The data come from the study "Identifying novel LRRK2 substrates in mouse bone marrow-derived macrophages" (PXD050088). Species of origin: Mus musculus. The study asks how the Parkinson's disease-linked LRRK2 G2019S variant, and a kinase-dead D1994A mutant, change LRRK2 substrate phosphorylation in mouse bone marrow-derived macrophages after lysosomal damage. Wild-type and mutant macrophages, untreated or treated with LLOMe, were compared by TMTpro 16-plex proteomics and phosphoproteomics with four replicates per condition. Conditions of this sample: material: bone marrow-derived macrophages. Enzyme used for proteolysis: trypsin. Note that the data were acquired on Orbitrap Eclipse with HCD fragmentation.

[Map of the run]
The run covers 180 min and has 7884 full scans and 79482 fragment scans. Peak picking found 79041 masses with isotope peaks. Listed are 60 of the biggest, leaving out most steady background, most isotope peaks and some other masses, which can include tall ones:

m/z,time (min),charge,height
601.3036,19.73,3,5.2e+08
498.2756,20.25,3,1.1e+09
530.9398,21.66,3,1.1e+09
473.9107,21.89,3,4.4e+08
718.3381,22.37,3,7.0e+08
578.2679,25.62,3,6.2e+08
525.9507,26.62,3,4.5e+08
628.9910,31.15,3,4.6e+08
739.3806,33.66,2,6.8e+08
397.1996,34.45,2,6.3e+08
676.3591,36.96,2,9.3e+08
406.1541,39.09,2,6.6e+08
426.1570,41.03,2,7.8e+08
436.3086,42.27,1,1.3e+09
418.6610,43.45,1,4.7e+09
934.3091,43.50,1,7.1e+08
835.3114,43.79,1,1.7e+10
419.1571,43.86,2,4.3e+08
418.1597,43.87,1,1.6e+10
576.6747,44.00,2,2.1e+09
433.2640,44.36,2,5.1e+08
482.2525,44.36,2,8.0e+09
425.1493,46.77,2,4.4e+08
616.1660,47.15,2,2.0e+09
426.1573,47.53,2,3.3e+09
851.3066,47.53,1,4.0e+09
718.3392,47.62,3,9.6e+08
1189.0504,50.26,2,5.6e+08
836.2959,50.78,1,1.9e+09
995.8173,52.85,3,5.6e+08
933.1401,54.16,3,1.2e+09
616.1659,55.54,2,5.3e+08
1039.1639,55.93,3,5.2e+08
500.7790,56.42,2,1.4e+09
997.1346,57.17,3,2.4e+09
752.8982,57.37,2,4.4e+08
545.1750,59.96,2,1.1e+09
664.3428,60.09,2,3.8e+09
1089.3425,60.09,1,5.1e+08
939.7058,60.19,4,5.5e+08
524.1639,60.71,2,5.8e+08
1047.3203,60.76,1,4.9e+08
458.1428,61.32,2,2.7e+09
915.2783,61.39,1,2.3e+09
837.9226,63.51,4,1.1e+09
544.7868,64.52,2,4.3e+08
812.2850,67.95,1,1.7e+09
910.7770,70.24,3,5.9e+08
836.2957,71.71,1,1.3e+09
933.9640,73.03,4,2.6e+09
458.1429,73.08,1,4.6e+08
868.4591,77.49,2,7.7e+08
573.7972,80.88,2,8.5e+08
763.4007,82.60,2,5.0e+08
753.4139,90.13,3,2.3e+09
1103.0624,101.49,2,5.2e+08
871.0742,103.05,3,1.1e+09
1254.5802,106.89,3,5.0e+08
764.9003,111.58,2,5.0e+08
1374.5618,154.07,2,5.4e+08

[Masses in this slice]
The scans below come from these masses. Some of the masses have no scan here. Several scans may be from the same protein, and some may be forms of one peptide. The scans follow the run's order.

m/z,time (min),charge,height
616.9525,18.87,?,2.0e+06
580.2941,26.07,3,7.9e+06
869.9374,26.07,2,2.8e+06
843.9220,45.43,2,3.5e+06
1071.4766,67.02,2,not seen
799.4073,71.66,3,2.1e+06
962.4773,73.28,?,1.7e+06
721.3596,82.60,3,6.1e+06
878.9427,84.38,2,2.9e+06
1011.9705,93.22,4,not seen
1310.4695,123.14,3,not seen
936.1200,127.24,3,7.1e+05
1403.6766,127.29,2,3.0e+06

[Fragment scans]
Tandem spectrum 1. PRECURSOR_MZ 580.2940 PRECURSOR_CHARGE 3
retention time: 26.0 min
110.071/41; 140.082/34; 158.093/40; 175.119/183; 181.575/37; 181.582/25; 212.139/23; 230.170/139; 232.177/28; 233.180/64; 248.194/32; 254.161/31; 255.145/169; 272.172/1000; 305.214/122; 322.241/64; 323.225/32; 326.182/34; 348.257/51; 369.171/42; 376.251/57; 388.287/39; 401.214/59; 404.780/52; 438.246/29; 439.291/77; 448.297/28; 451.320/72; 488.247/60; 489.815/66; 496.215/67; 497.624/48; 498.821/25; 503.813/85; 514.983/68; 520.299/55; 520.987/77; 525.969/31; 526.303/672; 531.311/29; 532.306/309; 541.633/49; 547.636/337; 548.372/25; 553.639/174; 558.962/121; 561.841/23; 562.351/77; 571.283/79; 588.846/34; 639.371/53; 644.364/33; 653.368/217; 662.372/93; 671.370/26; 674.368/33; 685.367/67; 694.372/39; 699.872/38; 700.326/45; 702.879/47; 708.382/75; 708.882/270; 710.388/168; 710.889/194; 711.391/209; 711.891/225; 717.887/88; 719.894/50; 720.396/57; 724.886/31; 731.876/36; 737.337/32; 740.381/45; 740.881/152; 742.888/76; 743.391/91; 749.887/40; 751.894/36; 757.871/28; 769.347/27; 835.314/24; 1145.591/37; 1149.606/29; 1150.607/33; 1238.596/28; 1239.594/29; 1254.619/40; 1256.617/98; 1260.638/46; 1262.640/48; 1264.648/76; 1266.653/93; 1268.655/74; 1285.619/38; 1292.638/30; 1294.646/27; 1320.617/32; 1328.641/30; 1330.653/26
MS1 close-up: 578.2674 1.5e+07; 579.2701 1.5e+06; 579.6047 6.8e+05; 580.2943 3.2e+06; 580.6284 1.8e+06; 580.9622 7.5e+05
Likeliest peptide: (+304.21)-AK(+304.21)S(+79.97)EM(+15.99)SEPR
Posterior probability: 0.99
Peak identities:
mz,ion
175.12,y1
272.17,y2
401.21,y3
488.25,y4
376.25,b1
404.78,b2^2+
158.09,y1-NH3
254.16,y2-H2O
255.15,y2-NH3
571.28,y5-CH4SO
700.33,y6-CH4SO
439.29,b3-H3PO4^2+
503.81,b4-H3PO4^2+
685.37,b7-H3PO4^2+
348.26,a1
547.64,prec-H3PO4^3+
558.96,prec-CH4SO^3+
305.21,tag ion

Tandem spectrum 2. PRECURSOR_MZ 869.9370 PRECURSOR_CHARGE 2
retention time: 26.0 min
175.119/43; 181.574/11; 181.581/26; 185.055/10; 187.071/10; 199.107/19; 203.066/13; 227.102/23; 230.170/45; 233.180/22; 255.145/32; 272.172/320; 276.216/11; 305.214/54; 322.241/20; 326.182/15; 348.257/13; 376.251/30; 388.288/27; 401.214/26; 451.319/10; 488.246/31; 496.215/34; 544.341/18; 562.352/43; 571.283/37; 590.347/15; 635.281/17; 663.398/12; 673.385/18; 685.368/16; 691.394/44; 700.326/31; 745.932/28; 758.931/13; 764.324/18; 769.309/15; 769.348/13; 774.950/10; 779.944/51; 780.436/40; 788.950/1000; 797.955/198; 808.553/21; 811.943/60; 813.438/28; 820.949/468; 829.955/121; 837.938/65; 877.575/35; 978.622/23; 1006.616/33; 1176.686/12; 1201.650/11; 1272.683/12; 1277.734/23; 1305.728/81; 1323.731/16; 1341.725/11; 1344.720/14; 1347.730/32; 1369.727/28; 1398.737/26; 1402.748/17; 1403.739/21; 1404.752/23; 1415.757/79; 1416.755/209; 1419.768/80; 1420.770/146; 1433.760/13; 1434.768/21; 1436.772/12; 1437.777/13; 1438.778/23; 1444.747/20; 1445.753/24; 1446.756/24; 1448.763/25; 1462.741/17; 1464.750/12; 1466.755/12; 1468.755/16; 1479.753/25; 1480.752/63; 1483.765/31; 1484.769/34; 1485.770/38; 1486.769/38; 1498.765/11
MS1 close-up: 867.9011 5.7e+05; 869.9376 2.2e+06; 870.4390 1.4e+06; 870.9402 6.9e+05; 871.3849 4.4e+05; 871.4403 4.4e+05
Same neutral mass as scan 1, at another charge and at about the same time. Recurring here: that scan's b1, y1, y2, y3 and y4.
Likeliest peptide: (+304.21)-AK(+304.21)S(+79.97)EM(+15.99)SEPR
Posterior probability: 0.99
Peak identities:
mz,ion
175.12,y1
272.17,y2
401.21,y3
488.25,y4
635.28,y5
764.32,y6
376.25,b1
808.55,b2
255.15,y2-NH3
571.28,y5-CH4SO
700.33,y6-CH4SO
877.58,b3-H3PO4
1006.62,b4-H3PO4
1369.73,b7-H3PO4
685.37,b7-H3PO4^2+
348.26,a1
820.95,prec-H3PO4^2+
837.94,prec-CH4SO^2+
305.21,tag ion

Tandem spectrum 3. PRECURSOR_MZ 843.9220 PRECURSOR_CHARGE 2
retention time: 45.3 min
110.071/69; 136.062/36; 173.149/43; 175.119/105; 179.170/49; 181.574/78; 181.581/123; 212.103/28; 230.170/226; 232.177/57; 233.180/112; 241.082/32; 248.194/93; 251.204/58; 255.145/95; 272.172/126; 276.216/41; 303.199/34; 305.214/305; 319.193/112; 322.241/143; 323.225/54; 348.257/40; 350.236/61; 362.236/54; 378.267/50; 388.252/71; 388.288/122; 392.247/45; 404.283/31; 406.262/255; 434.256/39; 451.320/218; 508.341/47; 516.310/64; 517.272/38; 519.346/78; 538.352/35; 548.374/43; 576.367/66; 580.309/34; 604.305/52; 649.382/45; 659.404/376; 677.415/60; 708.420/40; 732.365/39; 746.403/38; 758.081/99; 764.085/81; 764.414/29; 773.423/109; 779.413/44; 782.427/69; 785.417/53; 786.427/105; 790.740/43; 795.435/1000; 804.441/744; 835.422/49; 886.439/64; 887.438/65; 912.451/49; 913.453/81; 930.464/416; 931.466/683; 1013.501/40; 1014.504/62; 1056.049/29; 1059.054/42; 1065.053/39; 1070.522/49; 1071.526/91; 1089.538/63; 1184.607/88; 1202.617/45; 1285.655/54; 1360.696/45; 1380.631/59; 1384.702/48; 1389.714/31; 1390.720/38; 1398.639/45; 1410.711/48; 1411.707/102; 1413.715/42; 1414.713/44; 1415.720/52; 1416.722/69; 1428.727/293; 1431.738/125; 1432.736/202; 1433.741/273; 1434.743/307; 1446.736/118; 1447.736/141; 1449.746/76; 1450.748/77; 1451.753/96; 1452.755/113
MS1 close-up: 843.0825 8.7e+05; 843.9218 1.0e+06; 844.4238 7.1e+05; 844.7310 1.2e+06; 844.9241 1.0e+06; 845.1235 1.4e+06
Likeliest peptide: (+304.21)-TLGT(+79.97)PTQSGSTPR
Posterior probability: 0.98
Peak identities:
mz,ion
175.12,y1
272.17,y2
517.27,y5
604.31,y6
732.37,y7
930.46,y9
406.26,b1
519.35,b2
576.37,b3
255.15,y2-NH3
912.45,y9-H2O
1013.50,y10-H3PO4
1070.52,y11-H3PO4
659.40,b4-H3PO4
1398.64,b11-NH3
378.27,a1
548.37,a3
305.21,tag ion

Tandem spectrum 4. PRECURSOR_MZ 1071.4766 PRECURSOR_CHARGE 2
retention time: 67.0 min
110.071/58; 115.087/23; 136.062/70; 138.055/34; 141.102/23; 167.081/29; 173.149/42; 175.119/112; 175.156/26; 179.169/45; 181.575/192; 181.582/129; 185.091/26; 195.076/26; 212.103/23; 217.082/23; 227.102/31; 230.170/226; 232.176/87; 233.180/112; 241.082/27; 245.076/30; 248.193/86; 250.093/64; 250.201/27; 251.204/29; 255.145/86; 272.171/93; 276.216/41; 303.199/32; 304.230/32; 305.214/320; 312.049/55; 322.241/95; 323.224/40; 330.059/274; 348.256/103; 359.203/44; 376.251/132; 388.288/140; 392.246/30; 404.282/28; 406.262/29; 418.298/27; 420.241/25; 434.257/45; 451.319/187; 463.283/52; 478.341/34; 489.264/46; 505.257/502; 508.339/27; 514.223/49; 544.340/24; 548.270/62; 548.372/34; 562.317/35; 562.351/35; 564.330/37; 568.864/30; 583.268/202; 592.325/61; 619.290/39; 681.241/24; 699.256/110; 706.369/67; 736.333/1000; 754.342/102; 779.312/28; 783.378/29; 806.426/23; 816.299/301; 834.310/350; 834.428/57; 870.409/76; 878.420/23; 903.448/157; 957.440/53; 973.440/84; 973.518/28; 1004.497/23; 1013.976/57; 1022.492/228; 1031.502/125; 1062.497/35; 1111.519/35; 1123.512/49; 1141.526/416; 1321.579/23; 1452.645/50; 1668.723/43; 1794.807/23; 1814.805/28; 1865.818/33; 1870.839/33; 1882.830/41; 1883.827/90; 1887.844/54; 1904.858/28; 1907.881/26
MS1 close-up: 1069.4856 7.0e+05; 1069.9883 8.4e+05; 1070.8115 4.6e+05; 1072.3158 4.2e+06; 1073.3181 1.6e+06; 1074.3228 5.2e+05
Likeliest peptide: (+304.21)-ASENQS(+79.97)PSSSNYFSPR
Posterior probability: 0.99
Peak identities:
mz,ion
175.12,y1
272.17,y2
359.20,y3
783.38,y6
870.41,y7
957.44,y8
1141.53,y10
376.25,b1
463.28,b2
592.33,b3
706.37,b4
834.43,b5
255.15,y2-NH3
514.22,y9-NH3^2+
1123.51,y10-H2O
1452.65,y13-H3PO4
1668.72,y15-H3PO4
903.45,b6-H3PO4
348.26,a1
564.33,a3
806.43,a5
1022.49,prec-H3PO4^2+
305.21,tag ion

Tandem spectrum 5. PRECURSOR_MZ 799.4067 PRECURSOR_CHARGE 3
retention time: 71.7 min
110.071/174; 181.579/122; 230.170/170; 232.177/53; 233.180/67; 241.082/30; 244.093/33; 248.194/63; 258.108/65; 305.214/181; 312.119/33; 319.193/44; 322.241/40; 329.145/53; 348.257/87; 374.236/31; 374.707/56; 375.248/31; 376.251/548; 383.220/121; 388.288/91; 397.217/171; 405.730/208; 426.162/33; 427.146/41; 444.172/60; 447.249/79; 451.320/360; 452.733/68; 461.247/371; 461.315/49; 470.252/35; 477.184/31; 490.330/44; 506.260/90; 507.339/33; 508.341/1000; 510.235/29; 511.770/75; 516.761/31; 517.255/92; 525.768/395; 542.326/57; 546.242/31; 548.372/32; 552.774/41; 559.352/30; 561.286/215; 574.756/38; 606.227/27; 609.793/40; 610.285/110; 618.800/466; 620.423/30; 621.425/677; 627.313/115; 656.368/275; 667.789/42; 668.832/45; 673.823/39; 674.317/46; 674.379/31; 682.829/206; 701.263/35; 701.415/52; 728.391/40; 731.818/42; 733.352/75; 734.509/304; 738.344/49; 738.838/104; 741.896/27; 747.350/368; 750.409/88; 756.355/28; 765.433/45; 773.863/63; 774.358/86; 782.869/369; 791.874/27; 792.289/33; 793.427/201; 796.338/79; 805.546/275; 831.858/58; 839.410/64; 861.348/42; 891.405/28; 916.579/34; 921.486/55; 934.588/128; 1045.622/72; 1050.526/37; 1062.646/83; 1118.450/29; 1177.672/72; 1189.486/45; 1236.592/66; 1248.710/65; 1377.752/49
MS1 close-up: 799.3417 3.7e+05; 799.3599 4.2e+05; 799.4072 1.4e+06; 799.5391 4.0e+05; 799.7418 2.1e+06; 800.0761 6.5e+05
Likeliest peptide: (+304.21)-APS(+79.97)NHQEADQEALLGK(+304.21)
Posterior probability: 0.99
Peak identities:
mz,ion
451.32,y1
508.34,y2
621.43,y3
734.51,y4
805.55,y5
934.59,y6
1062.65,y7
1177.67,y8
1248.71,y9
1377.75,y10
376.25,b1
891.41,b5
510.24,b6^2+
574.76,b7^2+
667.79,b9^2+
731.82,b10^2+
796.34,b11^2+
831.86,b12^2+
490.33,y2-H2O
916.58,y6-H2O
1045.62,y7-NH3
542.33,b3-H3PO4
656.37,b4-H3PO4
793.43,b5-H3PO4
397.22,b5-H3PO4^2+
921.49,b6-H3PO4
461.25,b6-H3PO4^2+
1050.53,b7-H3PO4
525.77,b7-H3PO4^2+
561.29,b8-H3PO4^2+
1236.59,b9-H3PO4
618.80,b9-H3PO4^2+
682.83,b10-H3PO4^2+
747.35,b11-H3PO4^2+
782.87,b12-H3PO4^2+
839.41,b13-H3PO4^2+
348.26,a1
244.09,internal-DQ
258.11,internal-QE
329.15,internal-QEA
444.17,internal-QEAD
110.07,imm. H
305.21,tag ion

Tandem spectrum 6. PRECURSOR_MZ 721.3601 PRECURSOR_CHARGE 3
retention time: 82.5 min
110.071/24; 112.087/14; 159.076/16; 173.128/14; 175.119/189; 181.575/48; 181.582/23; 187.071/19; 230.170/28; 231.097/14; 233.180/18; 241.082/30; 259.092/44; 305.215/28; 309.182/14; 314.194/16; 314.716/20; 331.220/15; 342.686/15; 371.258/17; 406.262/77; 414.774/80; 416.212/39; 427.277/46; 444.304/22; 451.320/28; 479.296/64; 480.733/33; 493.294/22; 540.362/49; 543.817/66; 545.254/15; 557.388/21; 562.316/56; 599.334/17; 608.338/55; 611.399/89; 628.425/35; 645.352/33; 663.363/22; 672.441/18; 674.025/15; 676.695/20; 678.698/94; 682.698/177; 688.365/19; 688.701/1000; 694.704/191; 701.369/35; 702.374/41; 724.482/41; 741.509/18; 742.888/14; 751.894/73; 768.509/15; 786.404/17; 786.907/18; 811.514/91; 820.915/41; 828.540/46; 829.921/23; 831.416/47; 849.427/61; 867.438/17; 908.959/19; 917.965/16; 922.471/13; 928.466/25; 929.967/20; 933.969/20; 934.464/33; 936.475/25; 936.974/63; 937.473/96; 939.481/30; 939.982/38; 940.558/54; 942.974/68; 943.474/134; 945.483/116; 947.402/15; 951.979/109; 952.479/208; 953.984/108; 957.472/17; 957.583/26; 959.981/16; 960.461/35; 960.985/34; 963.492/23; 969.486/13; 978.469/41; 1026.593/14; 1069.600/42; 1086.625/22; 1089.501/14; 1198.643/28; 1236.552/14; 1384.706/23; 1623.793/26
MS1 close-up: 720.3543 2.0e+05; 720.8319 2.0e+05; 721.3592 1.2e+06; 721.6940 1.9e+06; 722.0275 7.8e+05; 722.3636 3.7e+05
Likeliest peptide: (+304.21)-TSS(+79.97)TGEEEESLAILRR
Posterior probability: 0.85
Could also be: (+304.21)-TSST(+79.97)GEEEESLAILRR - 0.10
Peak identities for the first candidate:
mz,ion
175.12,y1
331.22,y2
444.30,y3
557.39,y4
628.43,y5
314.72,y5^2+
741.51,y6
371.26,y6^2+
828.54,y7
414.77,y7^2+
957.58,y8
479.30,y8^2+
1086.63,y9
543.82,y9^2+
608.34,y10^2+
701.37,y12^2+
751.89,y13^2+
406.26,b1
493.29,b2
947.40,b6
314.19,y2-NH3
427.28,y3-NH3
540.36,y4-NH3
611.40,y5-NH3
724.48,y6-NH3
811.51,y7-NH3
940.56,y8-NH3
1069.60,y9-NH3
1198.64,y10-NH3
599.33,y10-H2O^2+
1384.71,y12-NH3
742.89,y13-H2O^2+
786.40,y14-H3PO4^2+
829.92,y15-H3PO4^2+
562.32,b3-H3PO4
663.36,b4-H3PO4
849.43,b6-H3PO4
978.47,b7-H3PO4
1236.55,b9-H3PO4
945.48,b15-H3PO4^2+
688.70,prec-H3PO4^3+
159.08,internal-TG
187.07,internal-GE
231.10,internal-EE-CO
241.08,internal-EE-H2O
259.09,internal-EE
112.09,imm. R-NH3
305.22,tag ion
786.91,y14-H3PO4^2+ iso1

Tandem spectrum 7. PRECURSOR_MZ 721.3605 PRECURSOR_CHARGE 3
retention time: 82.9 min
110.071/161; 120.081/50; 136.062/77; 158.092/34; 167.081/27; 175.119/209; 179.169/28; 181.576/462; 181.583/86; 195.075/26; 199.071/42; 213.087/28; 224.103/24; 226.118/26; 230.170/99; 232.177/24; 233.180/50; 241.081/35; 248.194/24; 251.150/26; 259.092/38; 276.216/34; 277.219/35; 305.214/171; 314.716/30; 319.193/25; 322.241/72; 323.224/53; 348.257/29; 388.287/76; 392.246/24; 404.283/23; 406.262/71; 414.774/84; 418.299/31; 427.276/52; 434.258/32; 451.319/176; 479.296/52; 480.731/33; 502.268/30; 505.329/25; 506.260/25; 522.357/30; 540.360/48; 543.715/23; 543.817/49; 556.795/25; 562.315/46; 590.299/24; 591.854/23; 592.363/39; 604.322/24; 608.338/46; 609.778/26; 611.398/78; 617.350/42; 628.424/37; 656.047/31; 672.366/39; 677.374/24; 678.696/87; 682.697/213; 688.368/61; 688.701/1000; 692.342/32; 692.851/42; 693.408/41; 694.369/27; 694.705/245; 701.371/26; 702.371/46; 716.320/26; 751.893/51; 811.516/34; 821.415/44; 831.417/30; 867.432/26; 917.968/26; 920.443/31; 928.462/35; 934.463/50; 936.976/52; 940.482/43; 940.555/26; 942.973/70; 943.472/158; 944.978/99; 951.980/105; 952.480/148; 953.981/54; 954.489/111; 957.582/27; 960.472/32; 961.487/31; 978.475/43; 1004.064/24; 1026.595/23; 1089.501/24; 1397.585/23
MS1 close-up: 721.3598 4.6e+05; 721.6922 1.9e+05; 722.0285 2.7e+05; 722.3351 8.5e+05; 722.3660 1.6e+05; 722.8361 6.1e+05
Same precursor as scan 6 and at about the same time. Shared peaks include that scan's y5^2+, y7^2+, y8, y8^2+, y9^2+, y10^2+, y12^2+ and y13^2+.
Likeliest peptide: (+304.21)-TSS(+79.97)TGEEEESLAILRR
Posterior probability: 0.65
Could also be: (+304.21)-TS(+79.97)STGEEEESLAILRR - 0.35
Peak identities for the first candidate:
mz,ion
175.12,y1
628.42,y5
314.72,y5^2+
414.77,y7^2+
957.58,y8
479.30,y8^2+
543.82,y9^2+
608.34,y10^2+
701.37,y12^2+
751.89,y13^2+
406.26,b1
158.09,y1-NH3
427.28,y3-NH3
540.36,y4-NH3
611.40,y5-NH3
811.52,y7-NH3
940.56,y8-NH3
692.85,y12-NH3^2+
562.32,b3-H3PO4
978.48,b7-H3PO4
688.70,prec-H3PO4^3+
305.21,tag ion

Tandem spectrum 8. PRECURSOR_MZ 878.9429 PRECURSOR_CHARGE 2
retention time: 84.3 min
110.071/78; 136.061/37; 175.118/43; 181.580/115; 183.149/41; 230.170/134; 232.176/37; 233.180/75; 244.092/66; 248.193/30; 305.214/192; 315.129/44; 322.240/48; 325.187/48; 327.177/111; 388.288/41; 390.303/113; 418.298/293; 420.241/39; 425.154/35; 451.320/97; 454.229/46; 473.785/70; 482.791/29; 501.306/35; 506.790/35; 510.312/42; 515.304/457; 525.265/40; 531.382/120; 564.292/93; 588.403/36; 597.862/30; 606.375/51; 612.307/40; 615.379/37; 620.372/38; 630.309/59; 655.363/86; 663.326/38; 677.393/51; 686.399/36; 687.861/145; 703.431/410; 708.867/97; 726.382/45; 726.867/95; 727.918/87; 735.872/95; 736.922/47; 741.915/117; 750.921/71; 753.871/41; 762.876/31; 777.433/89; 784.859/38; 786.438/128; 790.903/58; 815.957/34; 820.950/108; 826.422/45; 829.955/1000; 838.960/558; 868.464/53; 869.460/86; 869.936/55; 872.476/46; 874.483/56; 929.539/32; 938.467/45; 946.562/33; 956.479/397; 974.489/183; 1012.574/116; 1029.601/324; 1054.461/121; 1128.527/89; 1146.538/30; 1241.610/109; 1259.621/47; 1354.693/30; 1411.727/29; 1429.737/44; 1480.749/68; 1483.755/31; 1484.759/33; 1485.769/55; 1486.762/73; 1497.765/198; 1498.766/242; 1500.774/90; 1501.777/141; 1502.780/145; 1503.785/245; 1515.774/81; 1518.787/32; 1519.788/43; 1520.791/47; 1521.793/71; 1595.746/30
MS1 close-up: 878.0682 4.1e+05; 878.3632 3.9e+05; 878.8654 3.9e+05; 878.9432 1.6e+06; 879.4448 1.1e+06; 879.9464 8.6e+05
Likeliest peptide: (+304.21)-LLGDSRT(+79.97)PINEAS
Posterior probability: 0.99
Peak identities:
mz,ion
630.31,y6
1054.46,y9
418.30,b1
531.38,b2
588.40,b3
703.43,b4
946.56,b6
473.79,b6^2+
564.29,b7^2+
726.38,b10^2+
790.90,b11^2+
826.42,b12^2+
956.48,y9-H3PO4
1128.53,y11-H3PO4
1241.61,y12-H3PO4
929.54,b6-NH3
1029.60,b7-H3PO4
515.30,b7-H3PO4^2+
620.37,b9-H3PO4^2+
677.39,b10-H3PO4^2+
741.92,b11-H3PO4^2+
777.43,b12-H3PO4^2+
390.30,a1
829.96,prec-H3PO4^2+
869.94,prec-H2O^2+
244.09,internal-NE
315.13,internal-NEA
325.19,internal-PIN
425.15,internal-SRT(+79.97)
454.23,internal-PINE
525.27,internal-PINEA
305.21,tag ion

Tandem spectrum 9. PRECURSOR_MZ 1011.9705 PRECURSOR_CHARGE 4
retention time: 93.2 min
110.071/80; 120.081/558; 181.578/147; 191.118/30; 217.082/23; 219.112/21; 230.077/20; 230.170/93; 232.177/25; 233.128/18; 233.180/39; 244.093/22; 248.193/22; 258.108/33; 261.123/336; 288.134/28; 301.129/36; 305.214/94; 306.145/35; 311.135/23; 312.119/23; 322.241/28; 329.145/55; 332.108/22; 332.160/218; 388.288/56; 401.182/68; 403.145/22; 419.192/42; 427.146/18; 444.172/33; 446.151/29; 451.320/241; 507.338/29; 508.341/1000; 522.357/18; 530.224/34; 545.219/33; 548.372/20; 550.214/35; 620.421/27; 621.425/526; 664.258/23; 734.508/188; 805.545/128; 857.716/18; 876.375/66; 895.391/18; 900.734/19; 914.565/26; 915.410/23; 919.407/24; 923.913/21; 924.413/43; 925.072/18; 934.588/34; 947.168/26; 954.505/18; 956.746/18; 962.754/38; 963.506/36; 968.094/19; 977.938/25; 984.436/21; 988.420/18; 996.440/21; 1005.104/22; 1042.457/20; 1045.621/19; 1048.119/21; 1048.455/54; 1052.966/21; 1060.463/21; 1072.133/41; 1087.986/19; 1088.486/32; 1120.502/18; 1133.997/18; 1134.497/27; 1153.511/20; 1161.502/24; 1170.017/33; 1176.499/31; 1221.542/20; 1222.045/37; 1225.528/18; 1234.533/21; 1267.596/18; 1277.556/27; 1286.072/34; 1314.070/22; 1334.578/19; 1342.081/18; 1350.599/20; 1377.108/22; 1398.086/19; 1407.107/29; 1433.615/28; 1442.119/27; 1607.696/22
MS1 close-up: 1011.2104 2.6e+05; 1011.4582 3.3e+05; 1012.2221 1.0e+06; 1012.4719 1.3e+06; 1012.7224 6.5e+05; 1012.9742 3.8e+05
Likeliest peptide: (+42.01)-AFASEDNVYHS(+79.97)SNAVYRAPSNHQEADQEALLGK(+304.21)
Posterior probability: 0.30
Could also be: (+42.01)-AFASEDNVYHSS(+79.97)NAVYRAPSNHQEADQEALLGK(+304.21) - 0.30; (+42.01)-AFASEDNVYHSSNAVYRAPS(+79.97)NHQEADQEALLGK(+304.21) - 0.25; anything else - 0.15
Peak identities for the first candidate:
mz,ion
451.32,y1
508.34,y2
621.43,y3
734.51,y4
805.55,y5
934.59,y6
261.12,b2
332.16,b3
419.19,b4
876.38,b8
1176.50,b10
956.75,b25^3+
1045.62,y7-NH3
401.18,b4-H2O
530.22,b5-H2O
1221.54,b22-H3PO4^2+
233.13,a2
191.12,internal-FA-CO
217.08,internal-SE
219.11,internal-FA
230.08,internal-DN
244.09,internal-DQ
258.11,internal-QE
288.13,internal-FAS-H2O
301.13,internal-YH
306.15,internal-FAS
329.15,internal-DNV
332.11,internal-SED
403.15,internal-ASED
444.17,internal-QEAD
446.15,internal-SEDN
110.07,imm. H
120.08,imm. F
305.21,tag ion
1222.05,b22-H3PO4^2+ iso1

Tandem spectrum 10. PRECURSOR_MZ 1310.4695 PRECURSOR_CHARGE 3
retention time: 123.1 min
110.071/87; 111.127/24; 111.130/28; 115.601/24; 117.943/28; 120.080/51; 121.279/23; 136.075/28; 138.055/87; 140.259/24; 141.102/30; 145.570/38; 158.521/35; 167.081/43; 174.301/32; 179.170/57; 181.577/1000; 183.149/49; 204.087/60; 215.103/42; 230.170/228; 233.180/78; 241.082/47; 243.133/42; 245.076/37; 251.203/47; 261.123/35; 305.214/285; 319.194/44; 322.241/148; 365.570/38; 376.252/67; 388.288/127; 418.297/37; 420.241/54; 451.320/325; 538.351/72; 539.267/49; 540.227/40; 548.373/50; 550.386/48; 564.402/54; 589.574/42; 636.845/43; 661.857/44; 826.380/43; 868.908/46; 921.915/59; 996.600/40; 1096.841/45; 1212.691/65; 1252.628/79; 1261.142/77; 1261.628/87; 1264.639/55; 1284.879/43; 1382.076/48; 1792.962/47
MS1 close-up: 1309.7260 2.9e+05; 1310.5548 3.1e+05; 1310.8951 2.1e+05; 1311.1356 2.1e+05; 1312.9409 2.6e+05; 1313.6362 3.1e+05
Likeliest peptide: no peptide assigned

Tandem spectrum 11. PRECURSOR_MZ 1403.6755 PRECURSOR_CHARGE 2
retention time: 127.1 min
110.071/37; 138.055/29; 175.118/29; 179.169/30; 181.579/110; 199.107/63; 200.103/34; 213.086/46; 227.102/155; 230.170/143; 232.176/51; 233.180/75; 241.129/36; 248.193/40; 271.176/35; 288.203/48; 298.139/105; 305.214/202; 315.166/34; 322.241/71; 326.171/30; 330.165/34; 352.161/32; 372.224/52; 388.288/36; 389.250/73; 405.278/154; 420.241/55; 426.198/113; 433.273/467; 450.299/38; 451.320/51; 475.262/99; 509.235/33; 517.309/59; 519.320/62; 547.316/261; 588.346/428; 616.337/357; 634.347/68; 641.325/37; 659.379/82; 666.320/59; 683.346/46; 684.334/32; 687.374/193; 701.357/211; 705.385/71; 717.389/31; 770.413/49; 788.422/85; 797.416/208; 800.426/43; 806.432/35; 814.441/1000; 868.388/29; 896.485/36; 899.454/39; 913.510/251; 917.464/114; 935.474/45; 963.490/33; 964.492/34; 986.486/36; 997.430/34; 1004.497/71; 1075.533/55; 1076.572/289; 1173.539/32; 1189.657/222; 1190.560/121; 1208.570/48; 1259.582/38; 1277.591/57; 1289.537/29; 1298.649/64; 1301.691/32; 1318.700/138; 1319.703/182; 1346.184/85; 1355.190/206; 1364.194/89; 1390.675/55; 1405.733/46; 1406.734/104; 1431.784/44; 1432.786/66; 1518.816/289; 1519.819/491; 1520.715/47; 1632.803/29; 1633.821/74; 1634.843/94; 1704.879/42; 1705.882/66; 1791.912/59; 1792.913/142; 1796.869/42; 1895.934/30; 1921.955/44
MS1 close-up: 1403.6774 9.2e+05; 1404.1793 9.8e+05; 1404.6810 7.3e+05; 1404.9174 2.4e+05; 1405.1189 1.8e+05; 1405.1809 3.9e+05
Likeliest peptide: (+304.21)-QNSATES(+79.97)ADSIEIYVPEAQTRL
Posterior probability: 0.70
Could also be: (+304.21)-QNSAT(+79.97)ESADSIEIYVPEAQTRL - 0.15; (+304.21)-QNS(+79.97)ATESADSIEIYVPEAQTRL - 0.15
Peak identities for the first candidate:
mz,ion
288.20,y2
389.25,y3
517.31,y4
588.35,y5
717.39,y6
814.44,y7
913.51,y8
1076.57,y9
1189.66,y10
1318.70,y11
1431.78,y12
1518.82,y13
1704.88,y15
433.27,b1
547.32,b2
634.35,b3
705.39,b4
806.43,b5
935.47,b6
271.18,y2-NH3
372.22,y3-NH3
797.42,y7-NH3
896.49,y8-NH3
616.34,b3-H2O
687.37,b4-H2O
788.42,b5-H2O
917.46,b6-H2O
1004.50,b7-H3PO4
1075.53,b8-H3PO4
1190.56,b9-H3PO4
1277.59,b10-H3PO4
1390.68,b11-H3PO4
1632.80,b13-H3PO4
405.28,a1
519.32,a2
199.11,internal-PE-CO
200.10,internal-AQ
227.10,internal-PE
298.14,internal-PEA
326.17,internal-VPE
330.17,internal-SIE
426.20,internal-PEAQ
683.35,internal-PEAQTR
305.21,tag ion
1319.70,y11 iso1
1432.79,y12 iso1
1519.82,y13 iso1
1705.88,y15 iso1

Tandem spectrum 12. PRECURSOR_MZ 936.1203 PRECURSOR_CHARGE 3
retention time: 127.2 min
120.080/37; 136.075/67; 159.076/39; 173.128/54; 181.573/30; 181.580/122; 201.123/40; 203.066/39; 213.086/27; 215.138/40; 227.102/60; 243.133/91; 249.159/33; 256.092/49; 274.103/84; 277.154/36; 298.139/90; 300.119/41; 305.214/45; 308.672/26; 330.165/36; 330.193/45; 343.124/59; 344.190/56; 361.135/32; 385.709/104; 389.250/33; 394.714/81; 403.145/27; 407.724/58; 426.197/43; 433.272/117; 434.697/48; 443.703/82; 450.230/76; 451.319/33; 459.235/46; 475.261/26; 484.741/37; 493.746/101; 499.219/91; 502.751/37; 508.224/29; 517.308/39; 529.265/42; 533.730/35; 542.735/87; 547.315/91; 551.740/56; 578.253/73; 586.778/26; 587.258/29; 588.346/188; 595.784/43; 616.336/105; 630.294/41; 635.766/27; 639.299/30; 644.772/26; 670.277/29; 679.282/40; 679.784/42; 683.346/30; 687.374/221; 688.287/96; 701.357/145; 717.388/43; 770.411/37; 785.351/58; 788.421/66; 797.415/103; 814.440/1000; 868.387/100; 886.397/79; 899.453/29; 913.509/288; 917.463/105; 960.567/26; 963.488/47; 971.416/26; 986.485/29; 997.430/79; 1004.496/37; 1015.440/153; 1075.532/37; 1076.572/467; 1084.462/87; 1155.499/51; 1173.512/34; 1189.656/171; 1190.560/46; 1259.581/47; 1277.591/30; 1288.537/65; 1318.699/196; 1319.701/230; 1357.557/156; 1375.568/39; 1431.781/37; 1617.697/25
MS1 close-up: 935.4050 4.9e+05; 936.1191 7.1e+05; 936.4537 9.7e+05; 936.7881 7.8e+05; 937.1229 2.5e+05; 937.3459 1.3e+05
Likeliest peptide: (+304.21)-QNS(+79.97)ATESADSIEIYVPEAQTRL
Posterior probability: 0.99
Peak identities:
mz,ion
389.25,y3
517.31,y4
588.35,y5
717.39,y6
814.44,y7
407.72,y7^2+
913.51,y8
1076.57,y9
1189.66,y10
1318.70,y11
1431.78,y12
433.27,b1
547.32,b2
785.35,b4
886.40,b5
1015.44,b6
1173.51,b8
1288.54,b9
1375.57,b10
1617.70,b12
797.42,y7-NH3
616.34,b3-H3PO4
687.37,b4-H3PO4
788.42,b5-H3PO4
868.39,b5-H2O
917.46,b6-H3PO4
997.43,b6-H2O
1004.50,b7-H3PO4
1084.46,b7-H2O
1075.53,b8-H3PO4
1155.50,b8-H2O
1190.56,b9-H3PO4
1277.59,b10-H3PO4
1357.56,b10-H2O
159.08,internal-SA
173.13,internal-SI-CO
201.12,internal-SI
203.07,internal-DS
215.14,internal-IE-CO
227.10,internal-PE
243.13,internal-IE
249.16,internal-IY-CO
256.09,internal-SAD-H2O
274.10,internal-SAD
277.15,internal-IY
298.14,internal-PEA
330.17,internal-SIE
361.14,internal-SADS
403.15,internal-ESAD
426.20,internal-PEAQ
683.35,internal-PEAQTR
136.08,imm. Y
305.21,tag ion
1319.70,y11 iso1

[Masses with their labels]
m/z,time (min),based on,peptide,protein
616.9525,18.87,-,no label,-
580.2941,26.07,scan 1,(+304.21)-AK(+304.21)S(+79.97)EM(+15.99)SEPR,Mcf2l
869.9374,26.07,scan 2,(+304.21)-AK(+304.21)S(+79.97)EM(+15.99)SEPR,Mcf2l
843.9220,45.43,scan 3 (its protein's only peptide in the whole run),(+304.21)-TLGT(+79.97)PTQSGSTPR,Nup35 (rests on one peptide)
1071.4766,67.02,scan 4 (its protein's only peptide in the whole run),(+304.21)-ASENQS(+79.97)PSSSNYFSPR,Zbtb22 (rests on one peptide)
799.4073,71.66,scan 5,(+304.21)-APS(+79.97)NHQEADQEALLGK(+304.21),Slc29a3
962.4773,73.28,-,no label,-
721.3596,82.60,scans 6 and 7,(+304.21)-TSS(+79.97)TGEEEESLAILRR (site uncertain),Mcf2l
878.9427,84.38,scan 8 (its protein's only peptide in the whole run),(+304.21)-LLGDSRT(+79.97)PINEAS,Slc35f6 (rests on one peptide)
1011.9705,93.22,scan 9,(+42.01)-AFASEDNVYHS(+79.97)SNAVYRAPSNHQEADQEALLGK(+304.21) (site uncertain),Slc29a3
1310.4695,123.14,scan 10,no label,-
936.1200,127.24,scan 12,(+304.21)-QNS(+79.97)ATESADSIEIYVPEAQTRL,Dlgap4
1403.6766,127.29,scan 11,(+304.21)-QNSATES(+79.97)ADSIEIYVPEAQTRL (site uncertain),Dlgap4

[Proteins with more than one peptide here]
- Scans 1, 2, 6 and 7: 2 peptides of Guanine nucleotide exchange factor DBS (Mcf2l, Q64096). These scans cover residues 607-615 and 619-634 of its 1149 residues.
- Scans 5 and 9: 2 peptides of Equilibrative nucleoside transporter 3 (Slc29a3, Q99P65). These scans cover residues 2-34 of its 475 residues.